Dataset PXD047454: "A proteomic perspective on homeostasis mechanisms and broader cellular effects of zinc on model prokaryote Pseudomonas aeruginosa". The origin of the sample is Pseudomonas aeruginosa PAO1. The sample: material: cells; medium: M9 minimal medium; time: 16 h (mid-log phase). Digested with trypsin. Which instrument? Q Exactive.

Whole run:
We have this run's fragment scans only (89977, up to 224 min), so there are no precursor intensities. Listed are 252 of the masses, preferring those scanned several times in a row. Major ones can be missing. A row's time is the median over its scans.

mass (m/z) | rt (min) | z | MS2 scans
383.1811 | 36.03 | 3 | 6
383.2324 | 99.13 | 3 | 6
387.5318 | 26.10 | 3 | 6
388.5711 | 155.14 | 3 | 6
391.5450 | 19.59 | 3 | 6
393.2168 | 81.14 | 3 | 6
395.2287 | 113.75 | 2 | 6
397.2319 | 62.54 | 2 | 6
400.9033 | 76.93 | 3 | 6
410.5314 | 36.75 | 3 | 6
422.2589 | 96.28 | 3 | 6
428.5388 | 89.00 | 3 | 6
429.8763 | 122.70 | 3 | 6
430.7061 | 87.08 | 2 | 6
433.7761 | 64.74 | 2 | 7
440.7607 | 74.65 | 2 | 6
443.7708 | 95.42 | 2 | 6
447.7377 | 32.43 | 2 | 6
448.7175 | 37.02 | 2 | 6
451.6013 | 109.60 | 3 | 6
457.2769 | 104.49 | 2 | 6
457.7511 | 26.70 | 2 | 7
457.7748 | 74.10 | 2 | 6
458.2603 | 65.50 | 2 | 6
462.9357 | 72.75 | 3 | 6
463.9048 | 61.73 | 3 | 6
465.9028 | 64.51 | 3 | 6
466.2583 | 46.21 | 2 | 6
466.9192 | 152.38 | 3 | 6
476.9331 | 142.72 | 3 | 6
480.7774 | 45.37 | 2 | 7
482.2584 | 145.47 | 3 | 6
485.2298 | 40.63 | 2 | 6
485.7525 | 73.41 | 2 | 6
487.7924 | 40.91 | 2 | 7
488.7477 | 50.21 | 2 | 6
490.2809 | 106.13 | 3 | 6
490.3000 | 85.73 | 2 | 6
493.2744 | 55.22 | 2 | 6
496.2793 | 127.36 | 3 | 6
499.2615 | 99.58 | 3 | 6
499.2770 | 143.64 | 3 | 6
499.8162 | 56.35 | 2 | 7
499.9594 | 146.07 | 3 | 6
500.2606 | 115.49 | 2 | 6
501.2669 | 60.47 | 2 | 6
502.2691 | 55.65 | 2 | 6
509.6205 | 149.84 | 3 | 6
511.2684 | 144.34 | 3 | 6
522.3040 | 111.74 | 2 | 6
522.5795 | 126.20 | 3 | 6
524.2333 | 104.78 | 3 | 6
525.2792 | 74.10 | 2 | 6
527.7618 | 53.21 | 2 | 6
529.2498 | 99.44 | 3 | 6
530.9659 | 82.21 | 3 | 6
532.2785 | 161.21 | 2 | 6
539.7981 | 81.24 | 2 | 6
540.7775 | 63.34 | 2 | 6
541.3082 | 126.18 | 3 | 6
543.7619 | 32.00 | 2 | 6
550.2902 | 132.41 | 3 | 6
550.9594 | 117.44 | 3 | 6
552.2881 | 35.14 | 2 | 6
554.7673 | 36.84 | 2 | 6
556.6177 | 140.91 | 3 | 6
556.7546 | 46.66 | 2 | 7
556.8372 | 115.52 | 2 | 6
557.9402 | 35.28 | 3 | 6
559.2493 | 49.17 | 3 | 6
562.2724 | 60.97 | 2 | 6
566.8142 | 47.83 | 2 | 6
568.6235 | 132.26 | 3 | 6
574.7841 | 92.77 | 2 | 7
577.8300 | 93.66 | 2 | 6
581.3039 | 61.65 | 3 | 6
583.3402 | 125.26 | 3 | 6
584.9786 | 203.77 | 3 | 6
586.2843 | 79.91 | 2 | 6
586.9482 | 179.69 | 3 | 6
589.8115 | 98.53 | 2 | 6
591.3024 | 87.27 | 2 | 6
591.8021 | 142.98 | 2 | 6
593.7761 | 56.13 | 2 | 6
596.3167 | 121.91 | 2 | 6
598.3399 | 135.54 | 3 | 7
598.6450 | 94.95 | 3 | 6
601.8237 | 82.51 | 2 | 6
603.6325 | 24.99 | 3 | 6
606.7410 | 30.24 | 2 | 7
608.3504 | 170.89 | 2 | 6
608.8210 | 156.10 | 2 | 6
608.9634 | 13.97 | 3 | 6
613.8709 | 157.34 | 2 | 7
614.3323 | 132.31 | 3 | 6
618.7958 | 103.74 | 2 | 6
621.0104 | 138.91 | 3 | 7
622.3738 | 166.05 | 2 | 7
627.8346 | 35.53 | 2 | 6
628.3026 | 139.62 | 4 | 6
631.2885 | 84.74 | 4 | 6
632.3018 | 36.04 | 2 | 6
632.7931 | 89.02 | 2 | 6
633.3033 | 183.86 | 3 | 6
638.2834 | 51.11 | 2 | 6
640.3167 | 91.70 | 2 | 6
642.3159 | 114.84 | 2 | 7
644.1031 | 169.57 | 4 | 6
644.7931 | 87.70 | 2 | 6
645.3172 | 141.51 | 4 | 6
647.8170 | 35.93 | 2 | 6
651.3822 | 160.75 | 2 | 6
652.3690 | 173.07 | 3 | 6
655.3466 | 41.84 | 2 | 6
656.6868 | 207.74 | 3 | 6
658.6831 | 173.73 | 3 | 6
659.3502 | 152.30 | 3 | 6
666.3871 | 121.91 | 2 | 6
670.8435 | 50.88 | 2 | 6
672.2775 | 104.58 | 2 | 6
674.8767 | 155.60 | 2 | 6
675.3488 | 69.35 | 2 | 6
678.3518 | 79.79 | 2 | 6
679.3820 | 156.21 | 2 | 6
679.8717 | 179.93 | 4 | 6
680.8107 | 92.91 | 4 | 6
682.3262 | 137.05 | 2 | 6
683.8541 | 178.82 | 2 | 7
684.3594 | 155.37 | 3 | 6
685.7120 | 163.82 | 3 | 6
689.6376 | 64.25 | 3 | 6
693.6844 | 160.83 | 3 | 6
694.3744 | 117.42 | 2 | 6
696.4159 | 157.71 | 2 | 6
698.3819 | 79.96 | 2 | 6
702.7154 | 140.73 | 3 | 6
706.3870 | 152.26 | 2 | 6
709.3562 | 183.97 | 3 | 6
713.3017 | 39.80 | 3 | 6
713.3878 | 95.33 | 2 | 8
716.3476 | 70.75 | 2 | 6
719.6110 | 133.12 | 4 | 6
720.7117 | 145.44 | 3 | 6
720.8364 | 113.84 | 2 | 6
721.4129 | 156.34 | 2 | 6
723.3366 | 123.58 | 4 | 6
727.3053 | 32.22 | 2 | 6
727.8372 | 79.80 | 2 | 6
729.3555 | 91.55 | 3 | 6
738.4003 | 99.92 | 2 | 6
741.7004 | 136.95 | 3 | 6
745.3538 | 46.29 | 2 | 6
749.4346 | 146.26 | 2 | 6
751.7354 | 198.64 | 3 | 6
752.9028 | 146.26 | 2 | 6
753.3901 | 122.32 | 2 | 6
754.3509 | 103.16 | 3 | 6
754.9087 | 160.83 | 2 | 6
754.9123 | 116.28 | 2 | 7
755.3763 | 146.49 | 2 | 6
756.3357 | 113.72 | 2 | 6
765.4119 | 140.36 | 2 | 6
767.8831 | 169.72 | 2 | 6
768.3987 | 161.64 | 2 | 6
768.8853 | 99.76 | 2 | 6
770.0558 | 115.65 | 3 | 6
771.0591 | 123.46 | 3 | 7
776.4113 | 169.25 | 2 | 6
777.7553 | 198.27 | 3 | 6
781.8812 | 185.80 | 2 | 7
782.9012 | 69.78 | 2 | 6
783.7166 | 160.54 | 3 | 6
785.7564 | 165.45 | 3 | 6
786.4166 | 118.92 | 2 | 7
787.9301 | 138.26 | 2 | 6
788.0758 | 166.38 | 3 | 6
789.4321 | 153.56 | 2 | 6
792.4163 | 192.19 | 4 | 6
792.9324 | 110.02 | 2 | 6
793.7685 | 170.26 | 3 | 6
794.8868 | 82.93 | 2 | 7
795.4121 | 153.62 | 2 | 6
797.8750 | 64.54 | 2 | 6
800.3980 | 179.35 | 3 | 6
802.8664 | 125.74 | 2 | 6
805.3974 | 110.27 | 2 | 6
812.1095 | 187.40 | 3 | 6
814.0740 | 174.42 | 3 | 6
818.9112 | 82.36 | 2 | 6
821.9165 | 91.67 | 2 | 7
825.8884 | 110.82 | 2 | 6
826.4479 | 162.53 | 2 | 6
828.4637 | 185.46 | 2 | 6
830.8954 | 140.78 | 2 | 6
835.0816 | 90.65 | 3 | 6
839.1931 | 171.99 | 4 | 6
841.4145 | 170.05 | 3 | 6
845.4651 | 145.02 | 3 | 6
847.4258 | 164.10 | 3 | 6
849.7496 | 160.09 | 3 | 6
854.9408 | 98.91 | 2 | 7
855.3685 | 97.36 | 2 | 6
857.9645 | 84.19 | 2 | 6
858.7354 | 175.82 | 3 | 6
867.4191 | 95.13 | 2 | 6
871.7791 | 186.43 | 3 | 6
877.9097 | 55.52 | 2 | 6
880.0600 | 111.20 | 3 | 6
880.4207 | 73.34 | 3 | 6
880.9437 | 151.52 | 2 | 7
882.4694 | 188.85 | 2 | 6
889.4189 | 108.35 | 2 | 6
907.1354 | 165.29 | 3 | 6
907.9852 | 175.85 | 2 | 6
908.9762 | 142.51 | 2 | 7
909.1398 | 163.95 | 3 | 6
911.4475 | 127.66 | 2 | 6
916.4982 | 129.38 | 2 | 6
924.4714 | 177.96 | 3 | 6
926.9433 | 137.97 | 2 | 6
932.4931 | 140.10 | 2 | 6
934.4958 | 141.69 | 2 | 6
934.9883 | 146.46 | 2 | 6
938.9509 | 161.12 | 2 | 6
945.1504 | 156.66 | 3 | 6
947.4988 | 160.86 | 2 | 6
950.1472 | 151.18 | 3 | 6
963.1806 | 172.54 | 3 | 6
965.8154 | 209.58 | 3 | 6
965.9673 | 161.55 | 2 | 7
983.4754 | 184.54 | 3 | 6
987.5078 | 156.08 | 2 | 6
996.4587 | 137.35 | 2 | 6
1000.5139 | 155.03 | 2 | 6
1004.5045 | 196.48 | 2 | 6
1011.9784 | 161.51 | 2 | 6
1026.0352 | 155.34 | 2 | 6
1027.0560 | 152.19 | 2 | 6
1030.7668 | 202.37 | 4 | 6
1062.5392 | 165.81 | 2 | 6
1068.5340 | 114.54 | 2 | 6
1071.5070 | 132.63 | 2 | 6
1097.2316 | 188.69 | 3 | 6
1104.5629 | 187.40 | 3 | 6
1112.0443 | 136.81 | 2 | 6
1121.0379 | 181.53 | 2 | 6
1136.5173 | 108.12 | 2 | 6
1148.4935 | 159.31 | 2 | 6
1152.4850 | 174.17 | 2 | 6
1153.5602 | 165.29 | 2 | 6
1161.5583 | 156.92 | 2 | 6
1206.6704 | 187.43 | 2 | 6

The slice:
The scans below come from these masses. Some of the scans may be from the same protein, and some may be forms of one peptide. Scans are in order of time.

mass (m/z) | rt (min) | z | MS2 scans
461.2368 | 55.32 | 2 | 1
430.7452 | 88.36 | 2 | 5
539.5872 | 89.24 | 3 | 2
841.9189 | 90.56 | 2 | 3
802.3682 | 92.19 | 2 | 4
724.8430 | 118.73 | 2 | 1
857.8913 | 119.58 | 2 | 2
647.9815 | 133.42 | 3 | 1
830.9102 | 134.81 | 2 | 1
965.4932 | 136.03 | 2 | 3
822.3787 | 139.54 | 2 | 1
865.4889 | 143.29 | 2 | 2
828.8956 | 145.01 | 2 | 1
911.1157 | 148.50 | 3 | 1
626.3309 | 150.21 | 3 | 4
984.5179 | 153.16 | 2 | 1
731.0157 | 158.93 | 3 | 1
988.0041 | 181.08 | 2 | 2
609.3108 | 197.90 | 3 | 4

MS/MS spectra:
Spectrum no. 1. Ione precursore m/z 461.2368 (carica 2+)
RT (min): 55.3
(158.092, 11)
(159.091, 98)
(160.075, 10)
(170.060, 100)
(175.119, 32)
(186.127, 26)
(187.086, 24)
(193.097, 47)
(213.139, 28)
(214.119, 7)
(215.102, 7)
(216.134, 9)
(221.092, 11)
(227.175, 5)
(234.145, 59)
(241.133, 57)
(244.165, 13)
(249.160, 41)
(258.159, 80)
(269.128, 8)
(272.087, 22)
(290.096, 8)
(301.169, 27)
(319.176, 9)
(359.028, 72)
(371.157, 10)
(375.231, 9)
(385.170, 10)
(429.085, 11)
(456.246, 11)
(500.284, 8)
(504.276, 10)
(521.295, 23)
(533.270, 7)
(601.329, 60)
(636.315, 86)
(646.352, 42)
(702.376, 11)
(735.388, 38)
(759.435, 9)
Matched peaks:
m/z 234.15: y2+ +SK
m/z 521.30: y5+ +SSI
m/z 636.32: y6+ +D
m/z 735.39: y7+ +V
m/z 216.13: y2-H2O+
m/z 504.28: y5-NH3+
m/z 258.16: a2+
m/z 272.09: int. DSS-H2O
m/z 290.10: int. DSS
m/z 159.09: immonium W
Sequences that fit: {"WVDSSISK": "high, 99%"}

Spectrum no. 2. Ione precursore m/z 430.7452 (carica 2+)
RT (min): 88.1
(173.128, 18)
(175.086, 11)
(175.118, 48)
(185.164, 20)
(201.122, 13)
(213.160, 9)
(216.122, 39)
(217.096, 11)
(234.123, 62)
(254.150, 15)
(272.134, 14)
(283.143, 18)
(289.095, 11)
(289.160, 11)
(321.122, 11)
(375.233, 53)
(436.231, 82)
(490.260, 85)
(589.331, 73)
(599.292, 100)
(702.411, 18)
Matched peaks:
m/z 175.12: y1+ +R
m/z 375.23: y3+ +SL
m/z 490.26: y4+ +D
m/z 589.33: y5+ +V
m/z 702.41: y6+ +L
m/z 254.15: b3-H2O+
m/z 173.13: int. SL-CO
m/z 185.16: int. LV-CO
m/z 201.12: int. SL
m/z 213.16: int. LV
Sequences that fit: {"ASLVDSLR": "high, 99%"}

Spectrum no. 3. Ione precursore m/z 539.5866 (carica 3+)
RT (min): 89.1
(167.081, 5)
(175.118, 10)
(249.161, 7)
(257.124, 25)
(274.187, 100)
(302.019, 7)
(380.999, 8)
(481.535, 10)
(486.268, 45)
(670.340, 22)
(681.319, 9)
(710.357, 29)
Matched peaks:
m/z 175.12: y1+ +R
m/z 274.19: y2+ +V
m/z 486.27: y4+ +PD
m/z 710.36: y6+ +SH
m/z 257.12: b3+ +GAQ
Sequences that fit: {"GAQMGTFDVSHPDVR": "fairly high, 90%"}

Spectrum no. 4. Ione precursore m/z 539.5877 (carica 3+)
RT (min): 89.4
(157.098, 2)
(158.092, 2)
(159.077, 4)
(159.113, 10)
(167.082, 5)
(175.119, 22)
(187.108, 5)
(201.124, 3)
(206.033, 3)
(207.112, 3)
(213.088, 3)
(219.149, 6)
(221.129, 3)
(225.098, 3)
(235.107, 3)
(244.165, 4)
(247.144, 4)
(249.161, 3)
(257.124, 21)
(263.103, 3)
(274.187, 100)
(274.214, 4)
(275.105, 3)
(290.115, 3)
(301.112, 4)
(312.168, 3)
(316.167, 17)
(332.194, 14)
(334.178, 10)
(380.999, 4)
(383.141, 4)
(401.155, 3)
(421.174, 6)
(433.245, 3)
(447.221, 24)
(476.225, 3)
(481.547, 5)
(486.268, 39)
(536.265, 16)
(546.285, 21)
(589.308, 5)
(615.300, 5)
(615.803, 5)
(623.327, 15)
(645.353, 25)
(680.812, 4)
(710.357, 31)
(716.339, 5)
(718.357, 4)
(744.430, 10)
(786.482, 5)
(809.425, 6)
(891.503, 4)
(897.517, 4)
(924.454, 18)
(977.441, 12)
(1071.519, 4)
Same precursor as scan 3 and at about the same time. The peaks in common include that scan's b3+, y1+, y2+, y4+ and y6+.
Matched peaks:
m/z 175.12: y1+ +R
m/z 274.19: y2+ +V
m/z 486.27: y4+ +PD
m/z 623.33: y5+ +H
m/z 312.17: y5++
m/z 710.36: y6+ +S
m/z 809.43: y7+ +V
m/z 924.45: y8+ +D
m/z 1071.52: y9+ +F
m/z 536.27: y9++
m/z 615.30: y11++ +GT
m/z 257.12: b3+ +GAQ
m/z 158.09: y1-NH3+
m/z 159.08: int. GT
m/z 159.11: int. VS-CO
m/z 187.11: int. VS
m/z 213.09: int. PD
m/z 225.10: int. SH
m/z 235.11: int. FD-CO
m/z 263.10: int. FD
m/z 290.12: int. MGT
m/z 421.17: int. GTFD
m/z 615.80: y11++ iso1
Sequences that fit: {"GAQMGTFDVSHPDVR": "high, 99%"}

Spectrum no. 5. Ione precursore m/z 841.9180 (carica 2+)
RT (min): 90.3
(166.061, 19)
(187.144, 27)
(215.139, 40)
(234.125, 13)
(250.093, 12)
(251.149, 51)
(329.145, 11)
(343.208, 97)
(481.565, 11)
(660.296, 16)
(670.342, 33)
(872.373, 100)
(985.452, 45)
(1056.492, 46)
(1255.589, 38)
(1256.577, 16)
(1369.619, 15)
Matched peaks:
m/z 343.21: y3+ +PAR
m/z 660.30: y6+ +SDD
m/z 872.37: y8+ +PD
m/z 985.45: y9+ +L
m/z 1056.49: y10+ +A
m/z 1255.59: y12+ +AQ
m/z 1369.62: y13+ +N
m/z 215.14: b2+ +TL
m/z 187.14: a2+
Sequences that fit: {"TLVNAQALPDSDDPAR": "high, 99%"}

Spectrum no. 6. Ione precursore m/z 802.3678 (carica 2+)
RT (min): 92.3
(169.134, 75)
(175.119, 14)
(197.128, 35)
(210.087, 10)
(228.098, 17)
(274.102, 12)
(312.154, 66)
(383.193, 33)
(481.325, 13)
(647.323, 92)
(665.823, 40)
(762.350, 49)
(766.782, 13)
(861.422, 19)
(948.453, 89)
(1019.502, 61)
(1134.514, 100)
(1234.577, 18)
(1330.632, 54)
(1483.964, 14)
Matched peaks:
m/z 175.12: y1+ +R
m/z 647.32: y5+
m/z 762.35: y6+ +D
m/z 861.42: y7+ +V
m/z 948.45: y8+ +S
m/z 1019.50: y9+ +A
m/z 1134.51: y10+ +D
m/z 1330.63: y12+ +PV
m/z 665.82: y12++
m/z 274.10: b3+ +DGT
m/z 169.13: int. PV-CO
m/z 197.13: int. PV
m/z 312.15: int. PVD
m/z 383.19: int. PVDA
Sequences that fit: {"DGTPVDASVDGTWQR": "high, 99%"}

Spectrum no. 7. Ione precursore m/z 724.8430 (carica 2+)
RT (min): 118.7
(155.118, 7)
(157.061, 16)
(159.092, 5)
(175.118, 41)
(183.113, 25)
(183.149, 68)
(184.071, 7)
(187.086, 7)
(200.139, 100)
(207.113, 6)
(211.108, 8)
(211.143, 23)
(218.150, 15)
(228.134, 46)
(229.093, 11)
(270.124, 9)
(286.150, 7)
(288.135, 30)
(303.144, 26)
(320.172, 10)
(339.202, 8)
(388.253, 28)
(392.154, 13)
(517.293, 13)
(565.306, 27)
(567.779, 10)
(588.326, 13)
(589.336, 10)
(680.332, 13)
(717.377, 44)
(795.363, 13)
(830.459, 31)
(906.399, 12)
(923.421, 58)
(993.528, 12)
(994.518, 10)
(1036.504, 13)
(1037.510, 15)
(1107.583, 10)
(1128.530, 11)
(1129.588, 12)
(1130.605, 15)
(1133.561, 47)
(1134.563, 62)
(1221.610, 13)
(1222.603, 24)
Matched peaks:
m/z 175.12: y1+ +R
m/z 565.31: y4+ +YVQ
m/z 680.33: y5+ +D
m/z 795.36: y6+ +D
m/z 923.42: y7+ +Q
m/z 1036.50: y8+ +I
m/z 1133.56: y9+ +P
m/z 286.15: y2-NH3+
m/z 906.40: y7-NH3+
m/z 288.14: a2+
m/z 339.20: int. PIQ
m/z 159.09: immonium W
m/z 1037.51: y8+ iso1
m/z 1134.56: y9+ iso1
Sequences that fit: {"EWPIQDDYVQR": "high, 99%"}
Looks chimeric with: NLNNYIEAEGLAK, charge 2, m/z 724.87; its peaks: y2+ 218.15, b2+ 228.13, y4+ 388.25, y5+ 517.29, y7+ 717.38, y8+ 830.46, y9+ 993.53, y11+ 1221.61

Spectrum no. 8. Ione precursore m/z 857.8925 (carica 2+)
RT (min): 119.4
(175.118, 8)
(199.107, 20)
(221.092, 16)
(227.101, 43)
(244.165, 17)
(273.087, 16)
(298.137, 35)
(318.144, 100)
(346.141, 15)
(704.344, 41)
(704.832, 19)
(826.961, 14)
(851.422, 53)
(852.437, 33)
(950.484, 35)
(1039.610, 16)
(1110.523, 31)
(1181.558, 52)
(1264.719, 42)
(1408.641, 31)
Matched peaks:
m/z 175.12: y1+ +R
m/z 704.34: y6+
m/z 851.42: y7+ +F
m/z 950.48: y8+ +V
m/z 1110.52: y9+ +C[+57.0215]
m/z 1181.56: y10+ +A
m/z 221.09: b2+ +YG
m/z 298.14: int. PEA
Sequences that fit: {"YGSPEAC[+57.0215]VFTEEVAR": "high, 99%"}

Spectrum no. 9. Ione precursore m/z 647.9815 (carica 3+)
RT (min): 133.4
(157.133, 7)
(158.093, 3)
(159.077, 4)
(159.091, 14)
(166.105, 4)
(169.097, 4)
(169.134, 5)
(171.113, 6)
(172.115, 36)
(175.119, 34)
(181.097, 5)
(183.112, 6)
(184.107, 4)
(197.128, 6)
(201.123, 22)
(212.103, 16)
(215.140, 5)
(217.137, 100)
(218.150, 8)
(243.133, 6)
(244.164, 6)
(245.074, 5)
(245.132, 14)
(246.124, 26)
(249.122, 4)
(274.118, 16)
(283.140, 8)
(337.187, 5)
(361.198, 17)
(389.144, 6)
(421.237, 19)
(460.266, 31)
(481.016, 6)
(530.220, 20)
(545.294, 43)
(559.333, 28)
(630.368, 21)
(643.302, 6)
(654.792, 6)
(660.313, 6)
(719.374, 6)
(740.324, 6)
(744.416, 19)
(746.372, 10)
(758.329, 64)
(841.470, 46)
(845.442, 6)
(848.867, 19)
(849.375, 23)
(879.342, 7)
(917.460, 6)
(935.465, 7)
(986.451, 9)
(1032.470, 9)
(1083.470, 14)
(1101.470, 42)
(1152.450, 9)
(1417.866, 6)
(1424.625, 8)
Matched peaks:
m/z 175.12: y1+ +R
m/z 361.20: y2+ +W
m/z 460.27: y3+ +V
m/z 559.33: y4+ +V
m/z 630.37: y5+ +A
m/z 744.42: y6+ +N
m/z 841.47: y7+ +P
m/z 421.24: y7++
m/z 530.22: b4+
m/z 643.30: b5+ +I
m/z 758.33: b6+ +D
m/z 986.45: b8+ +LD
m/z 1101.47: b9+ +D
m/z 158.09: y1-NH3+
m/z 740.32: b6-H2O+
m/z 1083.47: b9-H2O+
m/z 171.11: int. AV
m/z 184.11: int. PN-CO
m/z 212.10: int. PN
m/z 215.14: int. EI-CO
m/z 243.13: int. EI
m/z 245.07: int. DE
m/z 283.14: int. PNA
m/z 159.09: immonium W
Sequences that fit: {"ERDEIDLDDPNAVVWR": "high, 99%"}

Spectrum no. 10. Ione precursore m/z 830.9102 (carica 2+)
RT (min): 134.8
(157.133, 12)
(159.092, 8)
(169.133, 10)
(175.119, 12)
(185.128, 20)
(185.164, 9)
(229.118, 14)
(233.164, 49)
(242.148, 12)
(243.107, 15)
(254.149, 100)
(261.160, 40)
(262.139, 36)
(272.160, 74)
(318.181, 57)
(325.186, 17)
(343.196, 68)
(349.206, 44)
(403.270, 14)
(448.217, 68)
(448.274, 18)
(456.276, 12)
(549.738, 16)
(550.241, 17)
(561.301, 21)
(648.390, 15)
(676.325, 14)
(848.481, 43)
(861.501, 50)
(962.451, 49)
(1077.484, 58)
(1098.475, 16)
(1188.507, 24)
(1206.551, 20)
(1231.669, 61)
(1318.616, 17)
Matched peaks:
m/z 262.14: y2+ +DK
m/z 448.22: y3+ +W
m/z 561.30: y4+ +I
m/z 676.33: y5+ +D
m/z 962.45: y8+ +ASQ
m/z 1077.48: y9+ +D
m/z 1318.62: y11+ +LQ
m/z 272.16: b3+ +GTI
m/z 343.20: b4+ +A
m/z 456.28: b5+ +L
m/z 1188.51: y10-NH3+
m/z 254.15: b3-H2O+
m/z 325.19: b4-H2O+
m/z 157.13: int. IA-CO
m/z 185.13: int. IA
m/z 229.12: int. DI
m/z 242.15: int. LQ
m/z 159.09: immonium W
Sequences that fit: {"GTIALQDASQDIWDK": "high, 99%"}
Looks chimeric with: FLGINQQGGVSIVTTK, charge 2, m/z 831.46; its peaks: b2+ 261.16, b3+ 318.18, y3+ 349.21, y4+ 448.27, y6+ 648.39, y9+ 861.50

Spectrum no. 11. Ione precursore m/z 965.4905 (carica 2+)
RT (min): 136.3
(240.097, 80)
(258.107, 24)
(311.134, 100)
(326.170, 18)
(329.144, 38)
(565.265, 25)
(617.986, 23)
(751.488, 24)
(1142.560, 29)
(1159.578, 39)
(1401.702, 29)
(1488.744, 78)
Matched peaks:
m/z 1159.58: y11+
m/z 1401.70: y13+ +EL
m/z 1488.74: y14+ +S
m/z 258.11: b2+ +EQ
m/z 329.14: b3+ +A
m/z 1142.56: y11-NH3+
m/z 240.10: b2-H2O+
m/z 311.13: b3-H2O+
Sequences that fit: {"EQALSELQEQSGLGEALK": "fairly high, 90%"}

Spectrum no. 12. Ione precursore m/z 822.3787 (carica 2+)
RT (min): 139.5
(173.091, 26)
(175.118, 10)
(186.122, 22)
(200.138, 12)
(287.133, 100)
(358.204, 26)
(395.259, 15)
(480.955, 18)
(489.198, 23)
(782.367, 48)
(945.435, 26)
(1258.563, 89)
Matched peaks:
m/z 782.37: y6+
m/z 945.44: y7+ +Y
m/z 1258.56: y10+ +PTD
m/z 173.09: b2+ +TA
m/z 287.13: b3+ +N
m/z 489.20: int. PFED
Sequences that fit: {"TANVPTDYPFEDFK": "fairly high, 90%"}

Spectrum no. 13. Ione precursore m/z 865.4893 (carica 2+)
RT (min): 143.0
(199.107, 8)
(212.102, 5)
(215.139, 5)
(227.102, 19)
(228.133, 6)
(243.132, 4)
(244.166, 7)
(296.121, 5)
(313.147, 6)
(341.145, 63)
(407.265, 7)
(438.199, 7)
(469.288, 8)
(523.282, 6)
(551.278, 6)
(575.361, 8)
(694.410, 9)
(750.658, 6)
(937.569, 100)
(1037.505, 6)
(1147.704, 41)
Matched peaks:
m/z 244.17: y2+ +PK
m/z 937.57: y9+
m/z 469.29: y9++
m/z 1147.70: y11+ +PL
m/z 243.13: b2+ +EL
m/z 215.14: a2+
m/z 199.11: int. TP
m/z 212.10: int. NP
m/z 227.10: int. PE
m/z 341.15: int. PEN
m/z 407.27: int. LPPV
m/z 438.20: int. PENP
m/z 551.28: int. PENPL
Sequences that fit: {"ELPENPLPPVISVTPK": "fairly high, 90%"}

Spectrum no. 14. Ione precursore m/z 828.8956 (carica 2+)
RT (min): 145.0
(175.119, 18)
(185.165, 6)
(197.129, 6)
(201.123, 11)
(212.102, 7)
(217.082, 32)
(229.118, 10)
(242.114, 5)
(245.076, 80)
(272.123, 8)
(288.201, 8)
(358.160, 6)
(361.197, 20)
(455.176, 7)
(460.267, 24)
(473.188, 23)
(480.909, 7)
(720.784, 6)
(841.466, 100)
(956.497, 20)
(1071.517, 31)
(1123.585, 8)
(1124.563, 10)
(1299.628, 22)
Compared with scan 9, the neutral mass is about 285.15 Da lighter. Shared peaks include that scan's y1+, y2+, y3+ and y7+. Shifted by that mass: scan 9's b4+ to 245.08 (b2+ here), b5+ to 358.16 (b3+ here), b6+ to 473.19 (b4+ here).
Matched peaks:
m/z 175.12: y1+ +R
m/z 361.20: y2+ +W
m/z 460.27: y3+ +V
m/z 841.47: y7+
m/z 956.50: y8+ +D
m/z 1071.52: y9+ +D
m/z 1299.63: y11+ +DL
m/z 245.08: b2+ +DE
m/z 358.16: b3+ +I
m/z 473.19: b4+ +D
m/z 455.18: b4-H2O+
m/z 217.08: a2+
m/z 201.12: int. ID-CO
m/z 212.10: int. PN
m/z 229.12: int. ID
Sequences that fit: {"DEIDLDDPNAVVWR": "high, 99%"}

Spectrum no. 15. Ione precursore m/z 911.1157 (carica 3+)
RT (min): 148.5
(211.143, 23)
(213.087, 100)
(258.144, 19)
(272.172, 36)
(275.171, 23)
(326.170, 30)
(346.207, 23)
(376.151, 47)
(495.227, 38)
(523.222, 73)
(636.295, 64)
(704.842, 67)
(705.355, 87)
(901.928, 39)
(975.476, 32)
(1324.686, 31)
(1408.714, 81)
Matched peaks:
m/z 275.17: y2+ +QK
m/z 346.21: y3+ +A
m/z 975.48: y9+
m/z 1408.71: y13+
m/z 704.84: y13++
m/z 211.14: b2+ +LP
m/z 326.17: b3+ +D
m/z 636.30: b5+ +YF
m/z 258.14: y2-NH3+
m/z 213.09: int. PD
m/z 376.15: int. PDY
Sequences that fit: {"LPDYFITADSVTPAQHMDIQAAAQK": "fairly high, 90%"}

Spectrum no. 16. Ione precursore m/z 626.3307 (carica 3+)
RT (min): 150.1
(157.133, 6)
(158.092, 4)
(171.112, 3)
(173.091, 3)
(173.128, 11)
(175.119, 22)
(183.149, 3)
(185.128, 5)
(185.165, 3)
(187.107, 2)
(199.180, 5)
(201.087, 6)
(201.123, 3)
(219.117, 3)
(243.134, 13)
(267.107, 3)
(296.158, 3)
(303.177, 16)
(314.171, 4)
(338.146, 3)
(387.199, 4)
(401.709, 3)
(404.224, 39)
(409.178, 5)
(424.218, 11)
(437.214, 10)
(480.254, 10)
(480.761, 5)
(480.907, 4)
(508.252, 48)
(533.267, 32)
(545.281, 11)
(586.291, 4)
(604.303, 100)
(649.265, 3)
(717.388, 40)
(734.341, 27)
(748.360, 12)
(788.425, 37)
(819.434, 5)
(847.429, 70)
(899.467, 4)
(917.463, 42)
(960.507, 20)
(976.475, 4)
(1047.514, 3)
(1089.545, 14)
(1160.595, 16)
Matched peaks:
m/z 175.12: y1+ +R
m/z 303.18: y3+ +GA
m/z 404.22: y4+ +T
m/z 533.27: y5+ +E
m/z 604.30: y6+ +A
m/z 717.39: y7+ +L
m/z 788.43: y8+ +A
m/z 917.46: y9+ +E
m/z 171.11: b2+ +VA
m/z 437.21: b4+ +EH
m/z 508.25: b5+ +A
m/z 734.34: b7+ +PE
m/z 847.43: b8+ +L
m/z 424.22: b8++
m/z 960.51: b9+ +I
m/z 480.76: b9++
m/z 545.28: b10++ +E
m/z 1160.60: b11+ +A
m/z 158.09: y1-NH3+
m/z 387.20: y4-NH3+
m/z 586.29: y6-H2O+
m/z 480.25: a5+
m/z 819.43: a8+
m/z 157.13: int. AL-CO
m/z 173.09: int. AE-CO
m/z 185.13: int. AL
m/z 201.09: int. AE
m/z 243.13: int. EL
m/z 267.11: int. EH
m/z 296.16: int. IEA-H2O
m/z 314.17: int. IEA
m/z 338.15: int. AEH
Sequences that fit: {"VAEHAPELIEALAETGAR": "high, 99%"}

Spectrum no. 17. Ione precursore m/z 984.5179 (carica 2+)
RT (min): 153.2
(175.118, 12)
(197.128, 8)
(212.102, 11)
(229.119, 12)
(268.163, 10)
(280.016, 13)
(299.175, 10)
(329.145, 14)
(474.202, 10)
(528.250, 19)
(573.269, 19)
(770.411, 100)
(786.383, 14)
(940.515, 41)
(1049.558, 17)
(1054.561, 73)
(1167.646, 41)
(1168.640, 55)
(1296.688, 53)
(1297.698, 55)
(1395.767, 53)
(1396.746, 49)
Matched peaks:
m/z 175.12: y1+ +R
m/z 770.41: y6+
m/z 940.52: y8+ +GL
m/z 1054.56: y9+ +N
m/z 1167.65: y10+ +I
m/z 1296.69: y11+ +E
m/z 1395.77: y12+ +V
m/z 474.20: b4+
m/z 573.27: b5+ +V
m/z 229.12: int. LD
m/z 268.16: int. GLP
m/z 329.15: int. DNV
m/z 1168.64: y10+ iso1
m/z 1297.70: y11+ iso1
Sequences that fit: {"MLDNVVEINGLPLEQQR": "high, 99%"}

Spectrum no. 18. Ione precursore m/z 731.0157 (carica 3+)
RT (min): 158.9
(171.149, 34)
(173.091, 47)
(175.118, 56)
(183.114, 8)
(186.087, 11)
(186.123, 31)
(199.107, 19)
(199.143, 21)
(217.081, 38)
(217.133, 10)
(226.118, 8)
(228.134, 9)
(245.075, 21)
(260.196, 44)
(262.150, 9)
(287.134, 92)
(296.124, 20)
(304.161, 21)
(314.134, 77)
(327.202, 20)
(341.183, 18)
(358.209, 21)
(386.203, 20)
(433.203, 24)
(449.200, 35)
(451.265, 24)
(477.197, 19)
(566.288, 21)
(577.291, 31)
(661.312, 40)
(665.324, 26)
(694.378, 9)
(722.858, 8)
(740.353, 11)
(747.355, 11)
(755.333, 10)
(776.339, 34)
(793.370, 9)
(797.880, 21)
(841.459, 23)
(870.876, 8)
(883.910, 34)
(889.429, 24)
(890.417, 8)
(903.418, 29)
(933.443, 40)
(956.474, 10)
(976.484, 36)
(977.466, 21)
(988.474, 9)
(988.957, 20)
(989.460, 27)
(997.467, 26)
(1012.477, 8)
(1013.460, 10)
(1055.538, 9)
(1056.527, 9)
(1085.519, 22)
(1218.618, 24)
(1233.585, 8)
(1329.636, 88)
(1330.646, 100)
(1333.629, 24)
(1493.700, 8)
Relative to scan 12, this peptide measures about 547.28 Da heavier. Recurring here: that scan's b2+ and b3+. Shifted by that mass: scan 12's y6+ to 1329.64 (y10+ here).
Matched peaks:
m/z 175.12: y1+ +R
m/z 451.27: y3+ +IY
m/z 566.29: y4+ +D
m/z 694.38: y5+ +K
m/z 841.46: y6+ +F
m/z 956.47: y7+ +D
m/z 1085.52: y8+ +E
m/z 1329.64: y10+ +PF
m/z 665.32: y10++
m/z 903.42: y14++
m/z 173.09: b2+ +TA
m/z 287.13: b3+ +N
m/z 386.20: b4+ +V
m/z 870.88: b15++
m/z 358.21: a4+
m/z 296.12: int. PTD-H2O
m/z 314.13: int. PTD
m/z 477.20: int. PTDY
m/z 1330.65: y10+ iso1
Sequences that fit: {"TANVPTDYPFEDFKDIYR": "high, 99%"}

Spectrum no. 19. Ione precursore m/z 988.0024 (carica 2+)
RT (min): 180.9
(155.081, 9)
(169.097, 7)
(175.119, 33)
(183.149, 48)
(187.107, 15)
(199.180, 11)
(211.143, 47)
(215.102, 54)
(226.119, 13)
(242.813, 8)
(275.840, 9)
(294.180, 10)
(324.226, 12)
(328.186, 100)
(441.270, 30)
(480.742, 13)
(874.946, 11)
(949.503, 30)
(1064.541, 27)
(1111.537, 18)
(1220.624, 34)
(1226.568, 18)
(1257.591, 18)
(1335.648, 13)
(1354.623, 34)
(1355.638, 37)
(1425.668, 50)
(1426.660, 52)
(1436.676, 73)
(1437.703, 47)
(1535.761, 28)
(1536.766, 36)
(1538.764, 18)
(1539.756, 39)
Matched peaks:
m/z 175.12: y1+ +R
m/z 1111.54: y9+
m/z 1226.57: y10+ +D
m/z 1354.62: y11+ +Q
m/z 1425.67: y12+ +A
m/z 1538.76: y13+ +L
m/z 874.95: y15++ +PI
m/z 155.08: b2+ +GP
m/z 226.12: b3+ +A
m/z 324.23: int. PIL
m/z 1355.64: y11+ iso1
m/z 1426.66: y12+ iso1
m/z 1539.76: y13+ iso1
Sequences that fit: {"GPAPILAQDYEVTAEMLR selected as M+1": "fairly high, 90%"}

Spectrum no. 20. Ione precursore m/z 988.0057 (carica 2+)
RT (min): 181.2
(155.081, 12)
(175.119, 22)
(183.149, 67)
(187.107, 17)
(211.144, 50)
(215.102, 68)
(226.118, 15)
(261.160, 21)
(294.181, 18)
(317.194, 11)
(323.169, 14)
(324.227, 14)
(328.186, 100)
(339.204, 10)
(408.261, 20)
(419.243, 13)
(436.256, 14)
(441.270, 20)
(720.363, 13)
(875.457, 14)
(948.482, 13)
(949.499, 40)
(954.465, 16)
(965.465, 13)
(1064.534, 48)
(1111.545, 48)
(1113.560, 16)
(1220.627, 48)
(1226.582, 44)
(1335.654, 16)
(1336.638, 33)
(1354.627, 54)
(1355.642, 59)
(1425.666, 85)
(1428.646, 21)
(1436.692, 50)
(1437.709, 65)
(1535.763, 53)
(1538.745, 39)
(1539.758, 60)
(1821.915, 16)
Matched peaks:
m/z 175.12: y1+ +R
m/z 419.24: y3+ +ML
m/z 720.36: y6+ +TAE
m/z 948.48: y8+ +EV
m/z 1111.55: y9+ +Y
m/z 1354.63: y11+ +QD
m/z 1425.67: y12+ +A
m/z 1538.75: y13+ +L
m/z 155.08: b2+ +GP
m/z 226.12: b3+ +A
m/z 323.17: b4+ +P
m/z 436.26: b5+ +I
m/z 408.26: a5+
m/z 324.23: int. PIL
m/z 1355.64: y11+ iso1
m/z 1539.76: y13+ iso1
Sequences that fit: {"GPAPILAQDYEVTAEMLR selected as M+1": "high, 99%"}

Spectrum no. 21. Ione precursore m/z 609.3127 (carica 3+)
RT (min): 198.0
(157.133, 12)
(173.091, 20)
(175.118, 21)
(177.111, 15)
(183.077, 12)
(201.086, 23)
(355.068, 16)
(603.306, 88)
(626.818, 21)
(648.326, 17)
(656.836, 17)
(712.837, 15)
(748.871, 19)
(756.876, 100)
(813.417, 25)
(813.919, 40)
Matched peaks: none made
Sequences that fit: no confident match

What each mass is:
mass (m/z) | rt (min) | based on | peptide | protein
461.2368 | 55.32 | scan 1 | WVDSSISK | nrdJa
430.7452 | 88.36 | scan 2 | ASLVDSLR | ftsX
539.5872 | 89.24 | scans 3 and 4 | GAQMGTFDVSHPDVR | nrdJa
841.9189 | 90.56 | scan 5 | TLVNAQALPDSDDPAR | nrdJa
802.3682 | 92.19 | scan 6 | DGTPVDASVDGTWQR | nrdJa
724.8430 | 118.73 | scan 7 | EWPIQDDYVQR | nrdJa
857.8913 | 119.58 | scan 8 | YGSPEAC[+57.0215]VFTEEVAR | nrdJa
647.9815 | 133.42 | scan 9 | ERDEIDLDDPNAVVWR | nrdJa
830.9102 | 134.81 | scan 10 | GTIALQDASQDIWDK | nrdJa
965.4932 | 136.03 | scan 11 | EQALSELQEQSGLGEALK | ftsX
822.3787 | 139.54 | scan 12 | TANVPTDYPFEDFK | nrdJa
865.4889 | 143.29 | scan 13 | ELPENPLPPVISVTPK | ftsX
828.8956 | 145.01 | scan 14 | DEIDLDDPNAVVWR | nrdJa
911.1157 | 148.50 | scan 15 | LPDYFITADSVTPAQHMDIQAAAQK | nrdJa
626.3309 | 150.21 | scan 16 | VAEHAPELIEALAETGAR | nrdJa
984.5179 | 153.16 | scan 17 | MLDNVVEINGLPLEQQR | nrdJa
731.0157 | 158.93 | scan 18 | TANVPTDYPFEDFKDIYR | nrdJa
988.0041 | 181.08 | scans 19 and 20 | GPAPILAQDYEVTAEMLR selected as M+1 | nrdJa
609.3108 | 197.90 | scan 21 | unassigned | -

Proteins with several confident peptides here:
- Scans 1, 3, 4, 5, 6, 7, 8, 9, 10, 12, 14, 15, 16, 17, 18, 19 and 20: 15 peptides of Vitamin B12-dependent ribonucleotide reductase (nrdJa, Q9HT76). These scans cover residues 34-48, 56-70, 199-213, 258-284, 389-405, 432-446, 464-481, 513-530, 590-605 and 607-657 of its 734 residues.
- Scans 2, 11 and 13: 3 peptides of Cell division protein FtsX (ftsX, Q9I6B9). These scans cover residues 43-50 and 131-164 of its 335 residues.